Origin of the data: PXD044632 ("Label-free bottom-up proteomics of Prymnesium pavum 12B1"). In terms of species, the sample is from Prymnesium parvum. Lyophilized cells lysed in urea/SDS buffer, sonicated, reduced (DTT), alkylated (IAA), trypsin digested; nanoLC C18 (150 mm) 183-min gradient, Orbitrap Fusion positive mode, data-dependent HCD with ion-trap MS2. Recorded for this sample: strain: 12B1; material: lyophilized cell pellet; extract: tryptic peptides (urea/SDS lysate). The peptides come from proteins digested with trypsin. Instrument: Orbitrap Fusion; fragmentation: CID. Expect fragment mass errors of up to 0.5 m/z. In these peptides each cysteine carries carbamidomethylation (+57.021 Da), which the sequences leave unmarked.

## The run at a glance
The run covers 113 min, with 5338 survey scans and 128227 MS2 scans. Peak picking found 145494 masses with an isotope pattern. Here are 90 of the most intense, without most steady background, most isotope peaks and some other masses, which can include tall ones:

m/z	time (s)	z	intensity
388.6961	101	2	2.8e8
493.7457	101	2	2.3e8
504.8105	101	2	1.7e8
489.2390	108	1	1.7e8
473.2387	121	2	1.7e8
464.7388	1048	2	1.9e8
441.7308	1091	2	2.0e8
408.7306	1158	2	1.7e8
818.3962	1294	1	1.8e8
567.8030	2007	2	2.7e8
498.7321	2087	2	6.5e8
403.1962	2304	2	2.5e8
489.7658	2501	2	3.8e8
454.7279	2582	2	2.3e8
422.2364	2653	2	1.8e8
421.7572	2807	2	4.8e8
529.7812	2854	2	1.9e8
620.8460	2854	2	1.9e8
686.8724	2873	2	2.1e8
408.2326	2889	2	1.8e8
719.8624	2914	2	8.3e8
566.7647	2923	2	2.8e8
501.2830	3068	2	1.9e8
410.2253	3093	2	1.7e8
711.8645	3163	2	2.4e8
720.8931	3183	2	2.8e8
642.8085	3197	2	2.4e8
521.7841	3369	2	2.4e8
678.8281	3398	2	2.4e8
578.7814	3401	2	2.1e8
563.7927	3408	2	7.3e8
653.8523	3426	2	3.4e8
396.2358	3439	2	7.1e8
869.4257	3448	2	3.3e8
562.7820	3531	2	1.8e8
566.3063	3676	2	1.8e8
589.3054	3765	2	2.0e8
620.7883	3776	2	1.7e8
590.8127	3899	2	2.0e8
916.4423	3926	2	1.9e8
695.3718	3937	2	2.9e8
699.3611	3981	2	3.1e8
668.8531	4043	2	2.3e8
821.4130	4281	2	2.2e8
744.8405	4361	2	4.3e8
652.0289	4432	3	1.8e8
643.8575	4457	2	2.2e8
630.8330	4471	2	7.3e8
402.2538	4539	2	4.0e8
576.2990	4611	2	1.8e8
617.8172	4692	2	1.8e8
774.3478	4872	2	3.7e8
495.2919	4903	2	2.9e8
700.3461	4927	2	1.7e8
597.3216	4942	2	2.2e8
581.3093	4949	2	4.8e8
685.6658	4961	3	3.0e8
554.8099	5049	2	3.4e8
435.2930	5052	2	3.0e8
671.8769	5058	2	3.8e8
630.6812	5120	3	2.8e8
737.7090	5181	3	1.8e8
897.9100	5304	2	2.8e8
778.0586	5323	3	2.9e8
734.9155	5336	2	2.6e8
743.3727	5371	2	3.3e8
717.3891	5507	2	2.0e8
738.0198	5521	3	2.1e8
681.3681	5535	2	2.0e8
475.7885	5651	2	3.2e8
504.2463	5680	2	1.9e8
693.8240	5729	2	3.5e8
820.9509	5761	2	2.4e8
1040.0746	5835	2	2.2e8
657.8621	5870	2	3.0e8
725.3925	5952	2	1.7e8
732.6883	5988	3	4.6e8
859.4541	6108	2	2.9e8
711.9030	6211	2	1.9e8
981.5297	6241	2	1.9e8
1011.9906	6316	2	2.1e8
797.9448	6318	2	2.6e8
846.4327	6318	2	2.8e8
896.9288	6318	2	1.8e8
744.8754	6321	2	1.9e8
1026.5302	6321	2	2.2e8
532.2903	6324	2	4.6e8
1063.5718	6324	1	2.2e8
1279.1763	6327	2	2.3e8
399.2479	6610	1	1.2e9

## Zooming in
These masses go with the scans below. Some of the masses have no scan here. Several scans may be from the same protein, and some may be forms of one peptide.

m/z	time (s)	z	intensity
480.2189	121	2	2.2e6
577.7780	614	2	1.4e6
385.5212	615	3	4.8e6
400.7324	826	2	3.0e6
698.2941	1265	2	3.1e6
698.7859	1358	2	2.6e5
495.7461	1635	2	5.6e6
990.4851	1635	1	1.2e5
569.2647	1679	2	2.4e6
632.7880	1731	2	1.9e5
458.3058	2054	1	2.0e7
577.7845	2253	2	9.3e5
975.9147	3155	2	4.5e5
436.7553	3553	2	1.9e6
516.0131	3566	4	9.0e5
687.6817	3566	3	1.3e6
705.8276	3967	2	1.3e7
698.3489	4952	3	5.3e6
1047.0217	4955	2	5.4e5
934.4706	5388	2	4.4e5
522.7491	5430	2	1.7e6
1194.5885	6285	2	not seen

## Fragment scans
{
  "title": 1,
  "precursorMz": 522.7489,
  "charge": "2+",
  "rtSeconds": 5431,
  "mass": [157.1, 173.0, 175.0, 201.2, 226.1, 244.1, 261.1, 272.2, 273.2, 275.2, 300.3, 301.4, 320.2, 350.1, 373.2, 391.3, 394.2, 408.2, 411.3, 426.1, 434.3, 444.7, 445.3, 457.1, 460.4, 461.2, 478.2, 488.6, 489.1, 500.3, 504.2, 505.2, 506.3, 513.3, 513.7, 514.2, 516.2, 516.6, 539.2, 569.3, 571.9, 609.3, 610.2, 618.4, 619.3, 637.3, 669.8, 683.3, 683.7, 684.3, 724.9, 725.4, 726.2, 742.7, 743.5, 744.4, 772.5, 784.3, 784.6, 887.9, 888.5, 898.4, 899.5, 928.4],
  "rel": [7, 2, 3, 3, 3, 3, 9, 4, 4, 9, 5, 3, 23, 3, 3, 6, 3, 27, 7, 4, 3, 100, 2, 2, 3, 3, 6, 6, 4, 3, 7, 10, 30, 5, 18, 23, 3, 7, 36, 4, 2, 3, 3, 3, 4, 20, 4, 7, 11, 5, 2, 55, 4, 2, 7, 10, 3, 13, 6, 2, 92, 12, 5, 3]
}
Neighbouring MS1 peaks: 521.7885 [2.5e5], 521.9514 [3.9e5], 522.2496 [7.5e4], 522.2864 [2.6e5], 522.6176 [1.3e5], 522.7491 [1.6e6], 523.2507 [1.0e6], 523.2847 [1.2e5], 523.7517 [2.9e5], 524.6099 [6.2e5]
Suggested sequence: GVYWMFNK
Assignment confidence: very strong, 99%
Close rivals: n/a
From: Alternative oxidase (AB1Y20_011788, A0AB34IJH2)
Annotated peaks:
m/z 444.7: y6++
m/z 888.5: y6
m/z 725.4: y5
m/z 539.2: y4
m/z 506.3: b4
m/z 408.2: y3
m/z 320.2: b3
m/z 637.3: b5
m/z 513.7: prec-H2O++
m/z 784.3: b6
m/z 898.4: b7
m/z 261.1: y2
m/z 157.1: b2
m/z 391.3: y3-NH3
m/z 478.2: a4
m/z 899.5: b7 13C
m/z 619.3: b5-H2O
m/z 726.2: y5 13C
m/z 244.1: y2-NH3
m/z 609.3: a5

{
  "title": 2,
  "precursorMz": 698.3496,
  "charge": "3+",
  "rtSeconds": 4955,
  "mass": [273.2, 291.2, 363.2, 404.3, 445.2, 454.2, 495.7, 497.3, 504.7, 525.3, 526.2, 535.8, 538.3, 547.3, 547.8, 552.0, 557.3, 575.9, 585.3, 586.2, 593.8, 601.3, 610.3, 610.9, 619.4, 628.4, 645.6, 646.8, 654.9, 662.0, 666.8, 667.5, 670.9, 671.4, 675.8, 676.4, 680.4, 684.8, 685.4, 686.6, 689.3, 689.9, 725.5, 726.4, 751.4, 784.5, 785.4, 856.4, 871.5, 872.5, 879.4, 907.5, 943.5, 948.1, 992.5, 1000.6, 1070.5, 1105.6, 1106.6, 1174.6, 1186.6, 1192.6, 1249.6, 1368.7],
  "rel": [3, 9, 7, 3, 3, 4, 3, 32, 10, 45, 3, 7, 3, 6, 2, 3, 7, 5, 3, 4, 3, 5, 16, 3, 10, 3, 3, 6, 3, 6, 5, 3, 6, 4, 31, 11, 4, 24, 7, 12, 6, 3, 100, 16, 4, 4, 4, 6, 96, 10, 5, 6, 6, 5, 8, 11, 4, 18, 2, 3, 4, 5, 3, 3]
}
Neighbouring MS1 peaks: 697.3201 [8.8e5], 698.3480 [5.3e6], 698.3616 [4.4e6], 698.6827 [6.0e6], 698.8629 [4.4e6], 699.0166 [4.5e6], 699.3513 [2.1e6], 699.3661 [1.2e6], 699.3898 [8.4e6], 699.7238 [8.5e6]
Suggested sequence: TPGTQLHTAWGSMPAPEIAK
Assignment confidence: strong, 90%
Close rivals: n/a
From: Alternative oxidase (AB1Y20_011788, A0AB34IJH2)
Annotated peaks:
m/z 725.5: y7
m/z 675.8: b13-H2O++
m/z 684.8: b13++
m/z 610.3: b12-H2O++ or y6-H2O
m/z 726.4: y7 13C
m/z 1000.6: y10
m/z 619.4: b12++
m/z 557.3: y5
m/z 547.3: b10++
m/z 907.5: b9
m/z 943.5: y9
m/z 856.4: y8
m/z 575.9: b11++
m/z 948.1: y18++
m/z 1186.6: y11
m/z 628.4: y6
m/z 593.8: y11++
m/z 1368.7: b13

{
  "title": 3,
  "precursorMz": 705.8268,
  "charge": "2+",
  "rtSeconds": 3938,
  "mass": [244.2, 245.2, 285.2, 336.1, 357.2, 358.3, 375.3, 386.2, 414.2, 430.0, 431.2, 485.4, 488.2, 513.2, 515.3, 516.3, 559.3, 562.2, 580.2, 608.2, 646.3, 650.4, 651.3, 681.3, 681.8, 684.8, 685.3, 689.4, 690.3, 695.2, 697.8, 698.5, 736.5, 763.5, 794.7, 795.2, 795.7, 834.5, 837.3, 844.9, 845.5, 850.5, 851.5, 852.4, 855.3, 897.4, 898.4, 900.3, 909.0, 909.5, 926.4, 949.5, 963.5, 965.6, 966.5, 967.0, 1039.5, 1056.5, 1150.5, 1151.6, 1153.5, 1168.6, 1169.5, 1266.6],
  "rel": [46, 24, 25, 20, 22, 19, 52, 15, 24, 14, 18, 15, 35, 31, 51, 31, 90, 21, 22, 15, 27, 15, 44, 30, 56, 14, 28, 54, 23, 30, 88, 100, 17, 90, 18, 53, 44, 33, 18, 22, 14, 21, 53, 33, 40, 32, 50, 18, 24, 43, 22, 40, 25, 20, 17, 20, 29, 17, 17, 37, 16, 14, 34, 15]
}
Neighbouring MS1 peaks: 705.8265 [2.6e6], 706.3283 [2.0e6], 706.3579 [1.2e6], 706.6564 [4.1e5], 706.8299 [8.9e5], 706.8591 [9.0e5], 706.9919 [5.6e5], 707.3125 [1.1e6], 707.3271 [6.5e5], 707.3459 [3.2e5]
Suggested sequence: not identified

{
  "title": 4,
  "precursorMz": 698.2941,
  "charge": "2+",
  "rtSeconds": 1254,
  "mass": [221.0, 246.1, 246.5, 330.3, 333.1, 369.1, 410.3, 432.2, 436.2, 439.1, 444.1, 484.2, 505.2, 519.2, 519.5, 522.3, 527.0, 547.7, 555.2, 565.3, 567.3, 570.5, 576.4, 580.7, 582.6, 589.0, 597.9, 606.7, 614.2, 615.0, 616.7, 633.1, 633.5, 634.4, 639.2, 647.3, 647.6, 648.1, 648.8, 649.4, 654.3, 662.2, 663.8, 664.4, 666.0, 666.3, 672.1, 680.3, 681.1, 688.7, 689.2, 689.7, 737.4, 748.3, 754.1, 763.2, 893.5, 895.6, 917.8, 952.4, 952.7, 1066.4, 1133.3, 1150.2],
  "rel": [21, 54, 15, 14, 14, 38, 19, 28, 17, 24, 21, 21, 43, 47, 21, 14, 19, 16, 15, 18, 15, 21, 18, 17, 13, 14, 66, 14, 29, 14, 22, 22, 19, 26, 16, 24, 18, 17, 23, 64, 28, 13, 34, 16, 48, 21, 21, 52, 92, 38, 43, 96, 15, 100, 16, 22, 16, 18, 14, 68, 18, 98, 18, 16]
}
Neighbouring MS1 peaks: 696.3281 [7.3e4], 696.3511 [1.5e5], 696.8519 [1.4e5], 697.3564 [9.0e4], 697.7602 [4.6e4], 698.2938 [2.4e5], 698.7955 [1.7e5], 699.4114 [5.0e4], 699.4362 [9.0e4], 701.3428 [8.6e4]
Suggested sequence: NSQNGFDNSGEAR
Assignment confidence: very strong, 99%
Close rivals: n/a
From: Glycoside hydrolase family 5 domain-containing protein (AB1Y20_007968, A0AB34IT18)
Annotated peaks:
m/z 748.3: y7
m/z 1066.4: y10
m/z 689.7: prec-H2O++
m/z 952.4: y9
m/z 597.9: y11++
m/z 246.1: y2
m/z 519.2: y5
m/z 432.2: y4
m/z 763.2: b7
m/z 444.1: b4
m/z 484.2: b5-NH3
m/z 330.3: b3

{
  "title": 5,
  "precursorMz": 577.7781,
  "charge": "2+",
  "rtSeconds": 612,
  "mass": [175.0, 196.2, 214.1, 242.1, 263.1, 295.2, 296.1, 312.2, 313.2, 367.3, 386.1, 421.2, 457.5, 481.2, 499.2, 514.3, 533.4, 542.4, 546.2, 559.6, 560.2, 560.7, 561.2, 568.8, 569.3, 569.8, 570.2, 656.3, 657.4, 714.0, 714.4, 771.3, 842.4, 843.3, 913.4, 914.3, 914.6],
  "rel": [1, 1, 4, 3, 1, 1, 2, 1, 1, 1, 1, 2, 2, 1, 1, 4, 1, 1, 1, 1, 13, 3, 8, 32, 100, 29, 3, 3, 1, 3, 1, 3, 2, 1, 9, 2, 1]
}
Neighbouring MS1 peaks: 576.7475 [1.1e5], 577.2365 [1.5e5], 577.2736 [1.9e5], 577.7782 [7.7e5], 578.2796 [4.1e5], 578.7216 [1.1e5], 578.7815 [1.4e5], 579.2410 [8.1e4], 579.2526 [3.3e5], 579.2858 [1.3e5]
Suggested sequence: QIAADETNHR
Assignment confidence: very strong, 99%
Close rivals: n/a
From: Alternative oxidase (AB1Y20_011788, A0AB34IJH2)
Annotated peaks:
m/z 568.8: prec-H2O++
m/z 913.4: y8
m/z 214.1: a2
m/z 242.1: b2
m/z 771.3: y6
m/z 656.3: y5
m/z 296.1: b3-NH3
m/z 842.4: y7
m/z 914.3: y8 13C
m/z 312.2: y2
m/z 657.4: y5 13C
m/z 499.2: b5

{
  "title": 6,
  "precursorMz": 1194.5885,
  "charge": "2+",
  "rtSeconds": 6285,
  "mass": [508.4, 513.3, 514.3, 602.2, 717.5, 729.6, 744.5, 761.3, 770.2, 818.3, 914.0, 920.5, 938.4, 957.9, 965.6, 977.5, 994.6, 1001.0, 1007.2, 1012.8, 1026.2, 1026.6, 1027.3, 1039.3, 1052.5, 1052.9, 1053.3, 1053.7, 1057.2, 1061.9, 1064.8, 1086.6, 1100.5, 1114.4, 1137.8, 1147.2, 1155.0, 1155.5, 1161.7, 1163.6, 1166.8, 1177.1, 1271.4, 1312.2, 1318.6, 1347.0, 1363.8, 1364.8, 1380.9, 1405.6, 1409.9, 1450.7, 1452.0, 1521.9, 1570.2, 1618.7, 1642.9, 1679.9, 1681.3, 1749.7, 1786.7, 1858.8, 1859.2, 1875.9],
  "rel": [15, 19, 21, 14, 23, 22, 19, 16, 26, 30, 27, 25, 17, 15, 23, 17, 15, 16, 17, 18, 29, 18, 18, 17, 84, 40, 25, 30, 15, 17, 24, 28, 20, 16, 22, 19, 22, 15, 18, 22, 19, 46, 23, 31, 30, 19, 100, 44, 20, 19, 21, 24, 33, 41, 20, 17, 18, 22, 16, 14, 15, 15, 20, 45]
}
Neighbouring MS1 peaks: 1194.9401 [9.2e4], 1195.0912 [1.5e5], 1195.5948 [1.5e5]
Suggested sequence: AASFASSSGTASPTISFGFTPLQR
Assignment confidence: strong, 90%
Close rivals: n/a
From: VWFA domain-containing protein (AB1Y20_022364, A0AB34JIT0)
Annotated peaks:
m/z 1363.8: y12
m/z 1052.5: y9
m/z 1875.9: b20
m/z 1364.8: y12 13C
m/z 1521.9: y14
m/z 818.3: y7
m/z 1318.6: b15-H2O
m/z 920.5: b11-H2O
m/z 1450.7: y13
m/z 965.6: y8
m/z 1679.9: y16
m/z 513.3: y4
m/z 744.5: y6-NH3
m/z 1405.6: b16-H2O
m/z 938.4: b11
m/z 761.3: y6

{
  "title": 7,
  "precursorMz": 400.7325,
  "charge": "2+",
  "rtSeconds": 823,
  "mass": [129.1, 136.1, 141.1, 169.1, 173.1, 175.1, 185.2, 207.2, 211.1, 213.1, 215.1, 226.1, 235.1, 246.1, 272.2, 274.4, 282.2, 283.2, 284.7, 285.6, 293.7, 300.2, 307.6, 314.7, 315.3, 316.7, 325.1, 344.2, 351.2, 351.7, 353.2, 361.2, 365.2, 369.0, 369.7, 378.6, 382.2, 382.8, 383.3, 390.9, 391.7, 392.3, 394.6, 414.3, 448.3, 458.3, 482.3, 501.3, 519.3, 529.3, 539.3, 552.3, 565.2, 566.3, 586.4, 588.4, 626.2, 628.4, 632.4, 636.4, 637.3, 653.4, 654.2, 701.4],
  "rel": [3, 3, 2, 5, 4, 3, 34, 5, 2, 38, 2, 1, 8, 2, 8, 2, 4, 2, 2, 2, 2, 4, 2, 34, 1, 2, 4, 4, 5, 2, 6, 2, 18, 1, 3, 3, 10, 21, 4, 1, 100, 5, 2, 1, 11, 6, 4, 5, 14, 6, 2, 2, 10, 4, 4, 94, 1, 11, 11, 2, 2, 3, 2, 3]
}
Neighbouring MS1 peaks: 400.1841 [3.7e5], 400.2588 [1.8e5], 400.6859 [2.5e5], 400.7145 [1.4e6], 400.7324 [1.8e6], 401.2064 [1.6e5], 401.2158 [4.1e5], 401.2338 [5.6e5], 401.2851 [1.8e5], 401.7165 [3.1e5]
Suggested sequence: VLSTQPR
Assignment confidence: weak, 55%
Close rivals: something else (weak, 45%)
From: Alternative oxidase (AB1Y20_011788, A0AB34IJH2), if the peptide is right
Annotated peaks:
m/z 391.7: prec-H2O++
m/z 588.4: y5
m/z 213.1: b2
m/z 185.2: a2
m/z 382.2: y3-H2O
m/z 272.2: y2 or a3
m/z 529.3: b5
m/z 501.3: y4
m/z 351.2: y6++
m/z 282.2: b3-H2O
m/z 300.2: b3
m/z 175.1: y1
m/z 701.4: y6

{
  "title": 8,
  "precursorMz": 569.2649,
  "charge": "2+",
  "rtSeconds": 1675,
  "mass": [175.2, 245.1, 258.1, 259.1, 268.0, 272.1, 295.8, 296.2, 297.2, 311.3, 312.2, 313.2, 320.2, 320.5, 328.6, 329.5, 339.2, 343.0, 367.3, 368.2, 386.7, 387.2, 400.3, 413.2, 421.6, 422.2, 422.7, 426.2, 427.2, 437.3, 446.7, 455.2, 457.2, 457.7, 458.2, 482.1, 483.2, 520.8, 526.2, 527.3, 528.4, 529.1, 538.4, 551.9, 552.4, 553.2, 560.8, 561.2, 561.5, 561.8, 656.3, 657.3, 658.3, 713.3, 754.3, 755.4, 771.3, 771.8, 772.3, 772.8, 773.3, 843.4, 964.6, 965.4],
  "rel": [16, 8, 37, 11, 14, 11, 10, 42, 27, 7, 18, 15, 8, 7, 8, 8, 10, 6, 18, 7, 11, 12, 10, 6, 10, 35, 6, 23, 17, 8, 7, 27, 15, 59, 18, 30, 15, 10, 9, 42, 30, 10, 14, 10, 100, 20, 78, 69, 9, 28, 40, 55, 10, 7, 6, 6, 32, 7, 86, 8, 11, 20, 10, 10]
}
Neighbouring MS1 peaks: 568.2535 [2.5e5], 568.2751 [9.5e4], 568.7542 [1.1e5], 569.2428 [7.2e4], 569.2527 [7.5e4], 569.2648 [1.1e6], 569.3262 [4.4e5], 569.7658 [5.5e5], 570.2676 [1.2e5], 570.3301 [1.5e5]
Relative to scan 5, the neutral mass is about 17.03 Da lighter. Recurring here: scan 5's y2, y5 and y6. Shifted by that mass: scan 5's b5 to 482.1.
Suggested sequence: [Gln->pyro-Glu]-QIAADETNHR
Assignment confidence: very strong, 99%
Close rivals: n/a
From: Alternative oxidase (AB1Y20_011788, A0AB34IJH2)
Annotated peaks:
m/z 457.7: y8++
m/z 296.2: b3
m/z 527.3: y4
m/z 656.3: y5
m/z 422.2: y7++
m/z 771.3: y6
m/z 482.1: b5
m/z 426.2: y3
m/z 367.3: b4
m/z 312.2: y2
m/z 175.2: y1
m/z 339.2: a4
m/z 328.6: y5++
m/z 754.3: y6-NH3

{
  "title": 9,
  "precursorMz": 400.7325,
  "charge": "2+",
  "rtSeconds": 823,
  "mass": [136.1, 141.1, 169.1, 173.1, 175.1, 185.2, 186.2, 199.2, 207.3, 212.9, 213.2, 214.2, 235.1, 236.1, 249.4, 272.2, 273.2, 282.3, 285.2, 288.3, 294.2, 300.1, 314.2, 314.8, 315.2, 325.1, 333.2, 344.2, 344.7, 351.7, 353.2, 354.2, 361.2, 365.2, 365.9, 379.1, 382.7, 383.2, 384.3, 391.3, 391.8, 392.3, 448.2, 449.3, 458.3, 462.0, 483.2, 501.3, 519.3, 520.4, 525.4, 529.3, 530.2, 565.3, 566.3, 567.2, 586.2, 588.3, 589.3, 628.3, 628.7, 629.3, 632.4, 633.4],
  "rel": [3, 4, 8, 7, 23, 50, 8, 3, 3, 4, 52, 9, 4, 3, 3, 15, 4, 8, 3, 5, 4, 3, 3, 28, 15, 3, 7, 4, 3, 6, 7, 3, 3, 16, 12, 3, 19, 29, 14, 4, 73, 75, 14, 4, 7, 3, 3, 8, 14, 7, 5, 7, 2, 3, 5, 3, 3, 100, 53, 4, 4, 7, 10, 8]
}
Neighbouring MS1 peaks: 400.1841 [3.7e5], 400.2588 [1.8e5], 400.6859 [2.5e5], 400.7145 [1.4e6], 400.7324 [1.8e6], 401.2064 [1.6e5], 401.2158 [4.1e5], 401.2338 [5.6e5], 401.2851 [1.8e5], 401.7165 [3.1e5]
Suggested sequence: VLSTQPR
Assignment confidence: weak, 45%
Close rivals: something else (weak, 55%)
From: Alternative oxidase (AB1Y20_011788, A0AB34IJH2), if the peptide is right
Annotated peaks:
m/z 588.3: y5
m/z 391.8: prec-H2O++
m/z 213.2: b2
m/z 185.2: a2
m/z 383.2: b4-H2O or y3-NH3
m/z 175.1: y1
m/z 272.2: y2 or a3
m/z 282.3: b3-H2O
m/z 529.3: b5
m/z 300.1: b3
m/z 530.2: b5 13C

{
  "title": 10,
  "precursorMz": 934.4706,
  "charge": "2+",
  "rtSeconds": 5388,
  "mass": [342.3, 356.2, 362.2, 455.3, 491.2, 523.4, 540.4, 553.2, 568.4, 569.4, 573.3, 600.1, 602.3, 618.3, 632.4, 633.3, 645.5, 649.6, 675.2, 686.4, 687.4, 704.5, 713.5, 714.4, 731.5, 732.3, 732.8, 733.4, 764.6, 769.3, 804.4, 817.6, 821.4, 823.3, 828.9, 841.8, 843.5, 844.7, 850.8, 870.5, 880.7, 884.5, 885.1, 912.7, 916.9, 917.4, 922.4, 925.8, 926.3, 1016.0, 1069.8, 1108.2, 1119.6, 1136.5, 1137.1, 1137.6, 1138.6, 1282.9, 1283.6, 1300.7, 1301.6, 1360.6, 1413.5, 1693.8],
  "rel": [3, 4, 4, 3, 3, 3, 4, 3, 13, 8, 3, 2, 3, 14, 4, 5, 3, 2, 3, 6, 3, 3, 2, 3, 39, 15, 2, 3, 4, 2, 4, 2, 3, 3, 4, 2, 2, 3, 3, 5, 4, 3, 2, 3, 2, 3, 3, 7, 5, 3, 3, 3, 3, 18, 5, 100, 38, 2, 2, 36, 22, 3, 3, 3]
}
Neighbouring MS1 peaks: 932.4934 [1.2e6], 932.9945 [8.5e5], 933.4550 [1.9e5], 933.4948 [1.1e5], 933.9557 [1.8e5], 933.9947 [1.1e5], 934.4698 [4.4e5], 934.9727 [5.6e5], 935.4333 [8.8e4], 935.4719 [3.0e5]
Suggested sequence: VLELLYPNGGYSAETGGK
Assignment confidence: very strong, 99%
Close rivals: n/a
From: Presequence protease, mitochondrial (AB1Y20_003221, A0AB34JBL3)
Annotated peaks:
m/z 1137.6: y12
m/z 731.5: b6
m/z 1138.6: y12 13C
m/z 1300.7: y13
m/z 1301.6: y13 13C
m/z 732.3: b6 13C
m/z 568.4: b5
m/z 540.4: a5
m/z 632.4: y7-NH3
m/z 362.2: y4
m/z 342.3: b3
m/z 455.3: b4
m/z 491.2: y5
m/z 1119.6: y12-H2O
m/z 713.5: b6-H2O
m/z 885.1: y17++
m/z 1283.6: y13-NH3

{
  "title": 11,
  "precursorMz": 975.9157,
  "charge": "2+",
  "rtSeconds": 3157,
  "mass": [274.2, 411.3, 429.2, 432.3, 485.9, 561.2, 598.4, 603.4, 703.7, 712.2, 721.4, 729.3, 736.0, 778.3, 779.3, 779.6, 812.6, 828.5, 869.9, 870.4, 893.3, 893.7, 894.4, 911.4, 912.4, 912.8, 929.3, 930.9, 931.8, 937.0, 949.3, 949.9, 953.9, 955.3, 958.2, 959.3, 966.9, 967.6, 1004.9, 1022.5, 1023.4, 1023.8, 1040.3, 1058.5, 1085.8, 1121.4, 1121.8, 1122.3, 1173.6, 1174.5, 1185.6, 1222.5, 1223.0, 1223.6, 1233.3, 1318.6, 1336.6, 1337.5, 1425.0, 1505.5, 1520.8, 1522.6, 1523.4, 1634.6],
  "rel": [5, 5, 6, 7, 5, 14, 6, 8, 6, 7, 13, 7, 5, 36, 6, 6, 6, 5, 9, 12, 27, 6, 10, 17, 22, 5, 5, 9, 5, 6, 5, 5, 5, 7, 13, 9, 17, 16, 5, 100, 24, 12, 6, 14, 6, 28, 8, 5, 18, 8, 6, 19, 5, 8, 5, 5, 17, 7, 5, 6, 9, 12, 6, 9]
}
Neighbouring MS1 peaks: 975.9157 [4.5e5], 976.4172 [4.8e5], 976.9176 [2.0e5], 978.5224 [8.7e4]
Suggested sequence: VLTDGENTVEDGCEDAAR
Assignment confidence: very strong, 99%
Close rivals: n/a
From: VWFA domain-containing protein (AB1Y20_022364, A0AB34JIT0)
Annotated peaks:
m/z 1022.5: y9
m/z 778.3: y7
m/z 1121.4: y10
m/z 893.3: y8
m/z 1023.4: y9 13C
m/z 912.4: b9-NH3
m/z 1222.5: y11
m/z 1173.6: b11
m/z 911.4: b9-H2O
m/z 1336.6: y12
m/z 966.9: prec-H2O++
m/z 561.2: y5 or y10++
m/z 1058.5: b10
m/z 721.4: y6
m/z 1522.6: y14
m/z 1634.6: b15
m/z 869.9: y16++
m/z 1174.5: b11 13C
m/z 712.2: b7-NH3
m/z 1337.5: y12 13C
m/z 729.3: b7
m/z 432.3: y4
m/z 429.2: b4
m/z 779.3: y7 13C
m/z 1523.4: y14 13C
m/z 1505.5: y14-NH3
m/z 411.3: b4-H2O
m/z 929.3: b9
m/z 1318.6: y12-H2O

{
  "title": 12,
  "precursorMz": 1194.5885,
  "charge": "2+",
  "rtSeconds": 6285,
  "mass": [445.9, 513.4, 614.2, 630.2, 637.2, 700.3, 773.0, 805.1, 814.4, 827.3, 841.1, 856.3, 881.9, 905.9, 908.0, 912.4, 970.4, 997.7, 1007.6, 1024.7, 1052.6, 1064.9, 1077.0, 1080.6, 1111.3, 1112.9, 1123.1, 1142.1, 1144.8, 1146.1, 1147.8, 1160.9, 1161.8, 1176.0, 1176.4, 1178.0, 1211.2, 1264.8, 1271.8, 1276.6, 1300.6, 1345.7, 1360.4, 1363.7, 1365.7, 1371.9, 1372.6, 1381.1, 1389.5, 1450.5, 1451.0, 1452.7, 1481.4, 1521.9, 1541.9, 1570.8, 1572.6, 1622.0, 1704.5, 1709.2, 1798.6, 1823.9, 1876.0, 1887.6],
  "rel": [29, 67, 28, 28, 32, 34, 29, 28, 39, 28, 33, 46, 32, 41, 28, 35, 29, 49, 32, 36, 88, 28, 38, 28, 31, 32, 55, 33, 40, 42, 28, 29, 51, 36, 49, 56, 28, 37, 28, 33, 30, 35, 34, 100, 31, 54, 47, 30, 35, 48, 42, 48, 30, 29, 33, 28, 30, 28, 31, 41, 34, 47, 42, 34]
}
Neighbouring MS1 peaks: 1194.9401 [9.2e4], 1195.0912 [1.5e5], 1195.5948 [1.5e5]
The same precursor as scan 6 and at about the same time. Recurring here: that scan's b20, y4, y9, y12, y13 and y14.
Suggested sequence: AASFASSSGTASPTISFGFTPLQR
Assignment confidence: strong, 90%
Close rivals: n/a
From: VWFA domain-containing protein (AB1Y20_022364, A0AB34JIT0)
Annotated peaks:
m/z 1363.7: y12
m/z 1052.6: y9
m/z 513.4: y4
m/z 1450.5: y13
m/z 1876.0: b20
m/z 1521.9: y14
m/z 1570.8: b17
m/z 614.2: y5
m/z 1147.8: y10-H2O

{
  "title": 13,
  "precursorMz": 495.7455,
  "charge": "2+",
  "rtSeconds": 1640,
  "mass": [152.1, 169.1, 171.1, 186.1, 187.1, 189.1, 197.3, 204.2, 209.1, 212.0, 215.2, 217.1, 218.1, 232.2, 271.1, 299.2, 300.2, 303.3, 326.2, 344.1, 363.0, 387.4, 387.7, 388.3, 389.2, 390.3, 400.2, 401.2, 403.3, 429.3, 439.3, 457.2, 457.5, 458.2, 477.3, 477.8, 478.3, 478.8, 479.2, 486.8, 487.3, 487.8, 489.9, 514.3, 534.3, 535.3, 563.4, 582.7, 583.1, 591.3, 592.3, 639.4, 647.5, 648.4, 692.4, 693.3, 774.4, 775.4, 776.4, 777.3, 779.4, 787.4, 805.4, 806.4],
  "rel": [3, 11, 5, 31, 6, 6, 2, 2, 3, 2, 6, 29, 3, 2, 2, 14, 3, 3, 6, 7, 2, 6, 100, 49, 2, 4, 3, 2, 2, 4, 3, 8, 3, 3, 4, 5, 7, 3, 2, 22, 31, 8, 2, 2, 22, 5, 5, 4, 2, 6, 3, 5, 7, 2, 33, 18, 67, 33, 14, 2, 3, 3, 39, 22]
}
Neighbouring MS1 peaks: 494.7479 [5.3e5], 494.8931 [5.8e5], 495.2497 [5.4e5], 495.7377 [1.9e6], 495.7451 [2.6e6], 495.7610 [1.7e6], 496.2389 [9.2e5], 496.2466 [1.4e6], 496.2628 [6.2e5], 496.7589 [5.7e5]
Suggested sequence: TDPNPYVGK
Assignment confidence: strong, 90%
Close rivals: n/a
From: Alternative oxidase (AB1Y20_011788, A0AB34IJH2)
Annotated peaks:
m/z 387.7: y7++
m/z 774.4: y7
m/z 775.4: y7 13C
m/z 186.1: y2-H2O
m/z 217.1: b2
m/z 486.8: prec-H2O++
m/z 189.1: a2
m/z 563.4: y5
m/z 303.3: y3
m/z 787.4: b7
m/z 204.2: y2

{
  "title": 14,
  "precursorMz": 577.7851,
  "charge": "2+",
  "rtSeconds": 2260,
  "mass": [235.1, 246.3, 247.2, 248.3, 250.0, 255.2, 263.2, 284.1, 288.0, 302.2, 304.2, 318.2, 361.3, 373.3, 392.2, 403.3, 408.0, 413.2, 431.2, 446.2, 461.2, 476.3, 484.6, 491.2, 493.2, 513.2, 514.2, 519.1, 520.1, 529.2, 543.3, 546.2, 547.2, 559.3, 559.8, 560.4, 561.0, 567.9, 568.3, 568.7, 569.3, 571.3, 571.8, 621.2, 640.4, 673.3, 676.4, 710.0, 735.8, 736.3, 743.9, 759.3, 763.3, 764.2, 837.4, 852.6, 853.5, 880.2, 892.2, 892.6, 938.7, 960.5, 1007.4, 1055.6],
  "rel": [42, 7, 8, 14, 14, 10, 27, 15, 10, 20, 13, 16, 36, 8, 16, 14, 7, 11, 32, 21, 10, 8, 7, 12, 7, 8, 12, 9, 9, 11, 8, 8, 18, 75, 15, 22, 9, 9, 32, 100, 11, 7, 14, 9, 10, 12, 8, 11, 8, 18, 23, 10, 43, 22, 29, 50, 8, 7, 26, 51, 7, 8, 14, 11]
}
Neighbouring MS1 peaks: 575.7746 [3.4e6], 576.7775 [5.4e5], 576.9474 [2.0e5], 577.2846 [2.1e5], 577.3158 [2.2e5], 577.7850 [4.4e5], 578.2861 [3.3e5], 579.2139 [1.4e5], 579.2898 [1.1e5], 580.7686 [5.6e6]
Suggested sequence: VYESETTGLR
Assignment confidence: very strong, 99%
Close rivals: n/a
From: Presequence protease, mitochondrial (AB1Y20_003221, A0AB34JBL3)
Annotated peaks:
m/z 568.7: prec-H2O++
m/z 892.6: y8
m/z 763.3: y7
m/z 235.1: a2
m/z 263.2: b2
m/z 764.2: y7 13C
m/z 446.2: y4
m/z 547.2: y5
m/z 392.2: b3
m/z 1055.6: y9
m/z 529.2: y5-H2O
m/z 288.0: y2
m/z 461.2: b4-H2O
m/z 676.4: y6

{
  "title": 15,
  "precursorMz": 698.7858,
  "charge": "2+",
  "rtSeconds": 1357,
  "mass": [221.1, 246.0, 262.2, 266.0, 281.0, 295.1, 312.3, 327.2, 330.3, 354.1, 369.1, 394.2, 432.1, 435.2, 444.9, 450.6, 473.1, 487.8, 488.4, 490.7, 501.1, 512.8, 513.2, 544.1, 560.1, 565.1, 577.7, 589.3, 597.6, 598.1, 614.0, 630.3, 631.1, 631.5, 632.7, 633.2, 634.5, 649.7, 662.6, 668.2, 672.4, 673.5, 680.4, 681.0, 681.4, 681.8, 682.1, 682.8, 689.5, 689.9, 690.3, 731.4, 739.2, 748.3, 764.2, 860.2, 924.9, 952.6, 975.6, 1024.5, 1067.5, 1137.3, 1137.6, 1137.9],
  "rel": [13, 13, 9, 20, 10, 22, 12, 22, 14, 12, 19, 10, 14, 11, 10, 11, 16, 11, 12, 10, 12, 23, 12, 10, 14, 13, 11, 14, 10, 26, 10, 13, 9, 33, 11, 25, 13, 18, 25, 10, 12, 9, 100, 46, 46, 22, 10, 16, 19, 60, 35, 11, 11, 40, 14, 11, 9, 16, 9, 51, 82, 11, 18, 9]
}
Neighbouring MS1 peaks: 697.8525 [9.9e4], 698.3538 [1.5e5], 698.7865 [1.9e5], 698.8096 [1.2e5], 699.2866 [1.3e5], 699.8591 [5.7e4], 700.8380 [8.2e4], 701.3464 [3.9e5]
Against scan 4, this peptide measures about 0.98 Da heavier. The peaks in common include that scan's b3, y2, y4, y7 and y9.
Suggested sequence: NSQN[Deamidated]GFDNSGEAR
Assignment confidence: very strong, 99%
Close rivals: n/a
From: Glycoside hydrolase family 5 domain-containing protein (AB1Y20_007968, A0AB34IT18)
Annotated peaks:
m/z 1067.5: y10
m/z 689.9: prec-H2O++
m/z 748.3: y7
m/z 952.6: y9
m/z 432.1: y4
m/z 330.3: b3
m/z 764.2: b7
m/z 246.0: y2
m/z 312.3: b3-H2O

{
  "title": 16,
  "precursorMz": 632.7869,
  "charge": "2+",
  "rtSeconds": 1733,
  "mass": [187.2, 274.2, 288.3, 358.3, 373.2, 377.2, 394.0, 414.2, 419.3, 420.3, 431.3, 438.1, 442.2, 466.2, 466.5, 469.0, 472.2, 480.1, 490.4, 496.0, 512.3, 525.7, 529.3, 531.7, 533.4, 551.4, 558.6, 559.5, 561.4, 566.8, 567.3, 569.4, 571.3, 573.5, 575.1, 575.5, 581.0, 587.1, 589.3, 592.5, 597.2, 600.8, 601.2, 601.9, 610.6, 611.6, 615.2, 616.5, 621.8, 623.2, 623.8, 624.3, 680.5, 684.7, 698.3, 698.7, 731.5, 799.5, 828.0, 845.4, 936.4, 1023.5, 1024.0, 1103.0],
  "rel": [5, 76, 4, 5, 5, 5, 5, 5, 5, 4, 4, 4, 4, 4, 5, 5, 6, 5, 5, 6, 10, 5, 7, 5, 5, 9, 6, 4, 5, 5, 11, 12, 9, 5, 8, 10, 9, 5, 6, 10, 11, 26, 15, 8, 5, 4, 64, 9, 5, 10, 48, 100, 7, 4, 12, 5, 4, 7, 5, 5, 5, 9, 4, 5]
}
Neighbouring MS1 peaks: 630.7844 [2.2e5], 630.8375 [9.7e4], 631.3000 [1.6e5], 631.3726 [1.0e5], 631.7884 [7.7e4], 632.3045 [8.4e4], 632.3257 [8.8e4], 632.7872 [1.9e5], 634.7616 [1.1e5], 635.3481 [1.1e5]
Suggested sequence: DVNHTFASM[Oxidation]AR
Assignment confidence: very strong, 99%
Close rivals: n/a
From: Alternative oxidase (AB1Y20_011788, A0AB34IJH2)
Annotated peaks:
m/z 624.3: prec-H2O++
m/z 698.3: y6
m/z 567.3: b5
m/z 575.5: y10++
m/z 551.4: y5
m/z 799.5: y7
m/z 680.5: y6-H2O
m/z 936.4: y8
m/z 533.4: y5-H2O
m/z 187.2: a2
m/z 466.2: b4

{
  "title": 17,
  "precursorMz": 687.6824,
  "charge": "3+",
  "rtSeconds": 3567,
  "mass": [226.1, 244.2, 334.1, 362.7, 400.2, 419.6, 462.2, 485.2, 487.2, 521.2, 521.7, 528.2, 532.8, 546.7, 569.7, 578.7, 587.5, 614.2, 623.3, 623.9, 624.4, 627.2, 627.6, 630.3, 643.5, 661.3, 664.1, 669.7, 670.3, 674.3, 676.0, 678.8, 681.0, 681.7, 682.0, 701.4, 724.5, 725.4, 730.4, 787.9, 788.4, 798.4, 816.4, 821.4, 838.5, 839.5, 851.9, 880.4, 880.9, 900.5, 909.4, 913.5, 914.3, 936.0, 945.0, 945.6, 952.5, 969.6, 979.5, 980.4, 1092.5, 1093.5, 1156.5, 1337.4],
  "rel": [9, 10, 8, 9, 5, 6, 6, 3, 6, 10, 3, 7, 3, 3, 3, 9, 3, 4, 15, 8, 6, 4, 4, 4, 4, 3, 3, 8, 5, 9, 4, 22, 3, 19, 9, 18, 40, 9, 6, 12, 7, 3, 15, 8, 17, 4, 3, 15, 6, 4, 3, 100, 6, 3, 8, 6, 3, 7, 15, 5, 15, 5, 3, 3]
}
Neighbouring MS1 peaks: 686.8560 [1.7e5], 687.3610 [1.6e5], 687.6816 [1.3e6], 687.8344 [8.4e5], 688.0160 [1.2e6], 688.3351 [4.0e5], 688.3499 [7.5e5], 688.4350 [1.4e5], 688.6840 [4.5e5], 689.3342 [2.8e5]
Suggested sequence: ATEGKDVDYLMNPVQRPK
Assignment confidence: very strong, 99%
Close rivals: n/a
From: Alternative oxidase (AB1Y20_011788, A0AB34IJH2)
Annotated peaks:
m/z 724.5: y6
m/z 681.7: prec-H2O+++
m/z 701.4: b7
m/z 838.5: y7
m/z 816.4: b8
m/z 1092.5: b10
m/z 623.3: y10++
m/z 880.4: y15++
m/z 979.5: b9
m/z 787.9: y13++
m/z 244.2: y2
m/z 226.1: y2-H2O
m/z 362.7: y6++
m/z 725.4: y6 13C
m/z 669.7: b12++
m/z 945.0: y16++
m/z 969.6: y8
m/z 528.2: y4
m/z 730.4: y12++
m/z 487.2: b5
m/z 1093.5: b10 13C
m/z 400.2: y3
m/z 980.4: b9 13C
m/z 900.5: b16-H2O++
m/z 839.5: y7 13C
m/z 546.7: b10++
m/z 936.0: y16-H2O++
m/z 681.0: y11++
m/z 851.9: y14++
m/z 798.4: b8-H2O
m/z 952.5: y8-NH3

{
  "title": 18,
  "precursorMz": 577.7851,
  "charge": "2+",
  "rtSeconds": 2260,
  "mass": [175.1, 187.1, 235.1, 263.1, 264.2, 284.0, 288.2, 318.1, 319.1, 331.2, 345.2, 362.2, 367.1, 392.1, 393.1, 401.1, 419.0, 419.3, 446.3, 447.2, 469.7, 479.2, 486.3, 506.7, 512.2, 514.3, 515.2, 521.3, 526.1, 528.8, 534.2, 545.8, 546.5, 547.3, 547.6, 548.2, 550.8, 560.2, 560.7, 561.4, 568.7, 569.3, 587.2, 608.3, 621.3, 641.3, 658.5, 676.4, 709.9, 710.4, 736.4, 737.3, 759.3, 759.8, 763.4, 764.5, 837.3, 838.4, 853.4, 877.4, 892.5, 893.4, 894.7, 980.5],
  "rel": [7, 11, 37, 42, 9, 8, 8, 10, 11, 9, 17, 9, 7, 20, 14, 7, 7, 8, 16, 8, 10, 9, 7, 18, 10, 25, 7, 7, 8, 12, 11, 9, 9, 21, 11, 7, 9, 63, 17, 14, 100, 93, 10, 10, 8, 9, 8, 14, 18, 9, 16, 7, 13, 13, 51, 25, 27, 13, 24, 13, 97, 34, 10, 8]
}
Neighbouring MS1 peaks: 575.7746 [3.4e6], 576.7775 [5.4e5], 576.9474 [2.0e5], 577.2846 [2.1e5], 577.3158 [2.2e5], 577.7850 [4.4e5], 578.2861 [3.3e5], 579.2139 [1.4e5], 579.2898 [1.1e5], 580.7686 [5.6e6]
The same precursor as scan 14 and at about the same time. Recurring here: that scan's b2, b3, y2, y4, y5, y6, y7 and y8.
Suggested sequence: VYESETTGLR
Assignment confidence: very strong, 99%
Close rivals: n/a
From: Presequence protease, mitochondrial (AB1Y20_003221, A0AB34JBL3)
Annotated peaks:
m/z 568.7: prec-H2O++
m/z 892.5: y8
m/z 763.4: y7
m/z 263.1: b2
m/z 235.1: a2
m/z 893.4: y8 13C
m/z 764.5: y7 13C
m/z 547.3: y5
m/z 392.1: b3
m/z 345.2: y3
m/z 446.3: y4
m/z 676.4: y6
m/z 608.3: b5
m/z 479.2: b4
m/z 980.5: b9
m/z 288.2: y2
m/z 175.1: y1

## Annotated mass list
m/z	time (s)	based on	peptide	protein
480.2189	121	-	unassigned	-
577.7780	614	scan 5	QIAADETNHR	Alternative oxidase (A0AB34IJH2)
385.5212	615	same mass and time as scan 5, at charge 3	QIAADETNHR	Alternative oxidase (A0AB34IJH2)
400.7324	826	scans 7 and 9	VLSTQPR (uncertain)	Alternative oxidase (A0AB34IJH2), if the peptide is right
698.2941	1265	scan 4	NSQNGFDNSGEAR	Glycoside hydrolase family 5 domain-containing protein (A0AB34IT18)
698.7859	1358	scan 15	NSQN[Deamidated]GFDNSGEAR	Glycoside hydrolase family 5 domain-containing protein (A0AB34IT18)
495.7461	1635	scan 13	TDPNPYVGK	Alternative oxidase (A0AB34IJH2)
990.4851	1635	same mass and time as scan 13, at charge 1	TDPNPYVGK	Alternative oxidase (A0AB34IJH2)
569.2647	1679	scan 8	[Gln->pyro-Glu]-QIAADETNHR	Alternative oxidase (A0AB34IJH2)
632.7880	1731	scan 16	DVNHTFASM[Oxidation]AR	Alternative oxidase (A0AB34IJH2)
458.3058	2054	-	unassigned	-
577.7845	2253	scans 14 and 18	VYESETTGLR	Presequence protease, mitochondrial (A0AB34JBL3)
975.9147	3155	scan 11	VLTDGENTVEDGCEDAAR	VWFA domain-containing protein (A0AB34JIT0)
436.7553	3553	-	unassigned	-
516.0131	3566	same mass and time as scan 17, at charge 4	ATEGKDVDYLMNPVQRPK	Alternative oxidase (A0AB34IJH2)
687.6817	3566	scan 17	ATEGKDVDYLMNPVQRPK	Alternative oxidase (A0AB34IJH2)
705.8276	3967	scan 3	unassigned	-
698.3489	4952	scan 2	TPGTQLHTAWGSMPAPEIAK	Alternative oxidase (A0AB34IJH2)
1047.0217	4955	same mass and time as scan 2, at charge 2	TPGTQLHTAWGSMPAPEIAK	Alternative oxidase (A0AB34IJH2)
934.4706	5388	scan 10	VLELLYPNGGYSAETGGK	Presequence protease, mitochondrial (A0AB34JBL3)
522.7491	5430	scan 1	GVYWMFNK	Alternative oxidase (A0AB34IJH2)
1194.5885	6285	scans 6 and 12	AASFASSSGTASPTISFGFTPLQR	VWFA domain-containing protein (A0AB34JIT0)

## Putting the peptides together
- Scans 1, 2, 5, 8, 13, 16 and 17: 6 peptides of Alternative oxidase (AB1Y20_011788, A0AB34IJH2). These scans cover residues 102-109, 237-256, 273-302 and 318-335 of its 339 residues. Scans 7 and 9 may belong here too.
- Scans 6, 11 and 12: 2 peptides of VWFA domain-containing protein (AB1Y20_022364, A0AB34JIT0). These scans cover residues 144-161 and 223-246 of its 290 residues.
- Scans 10, 14 and 18: 2 peptides of Presequence protease, mitochondrial (AB1Y20_003221, A0AB34JBL3). These scans cover residues 20-29 and 173-190 of its 1105 residues.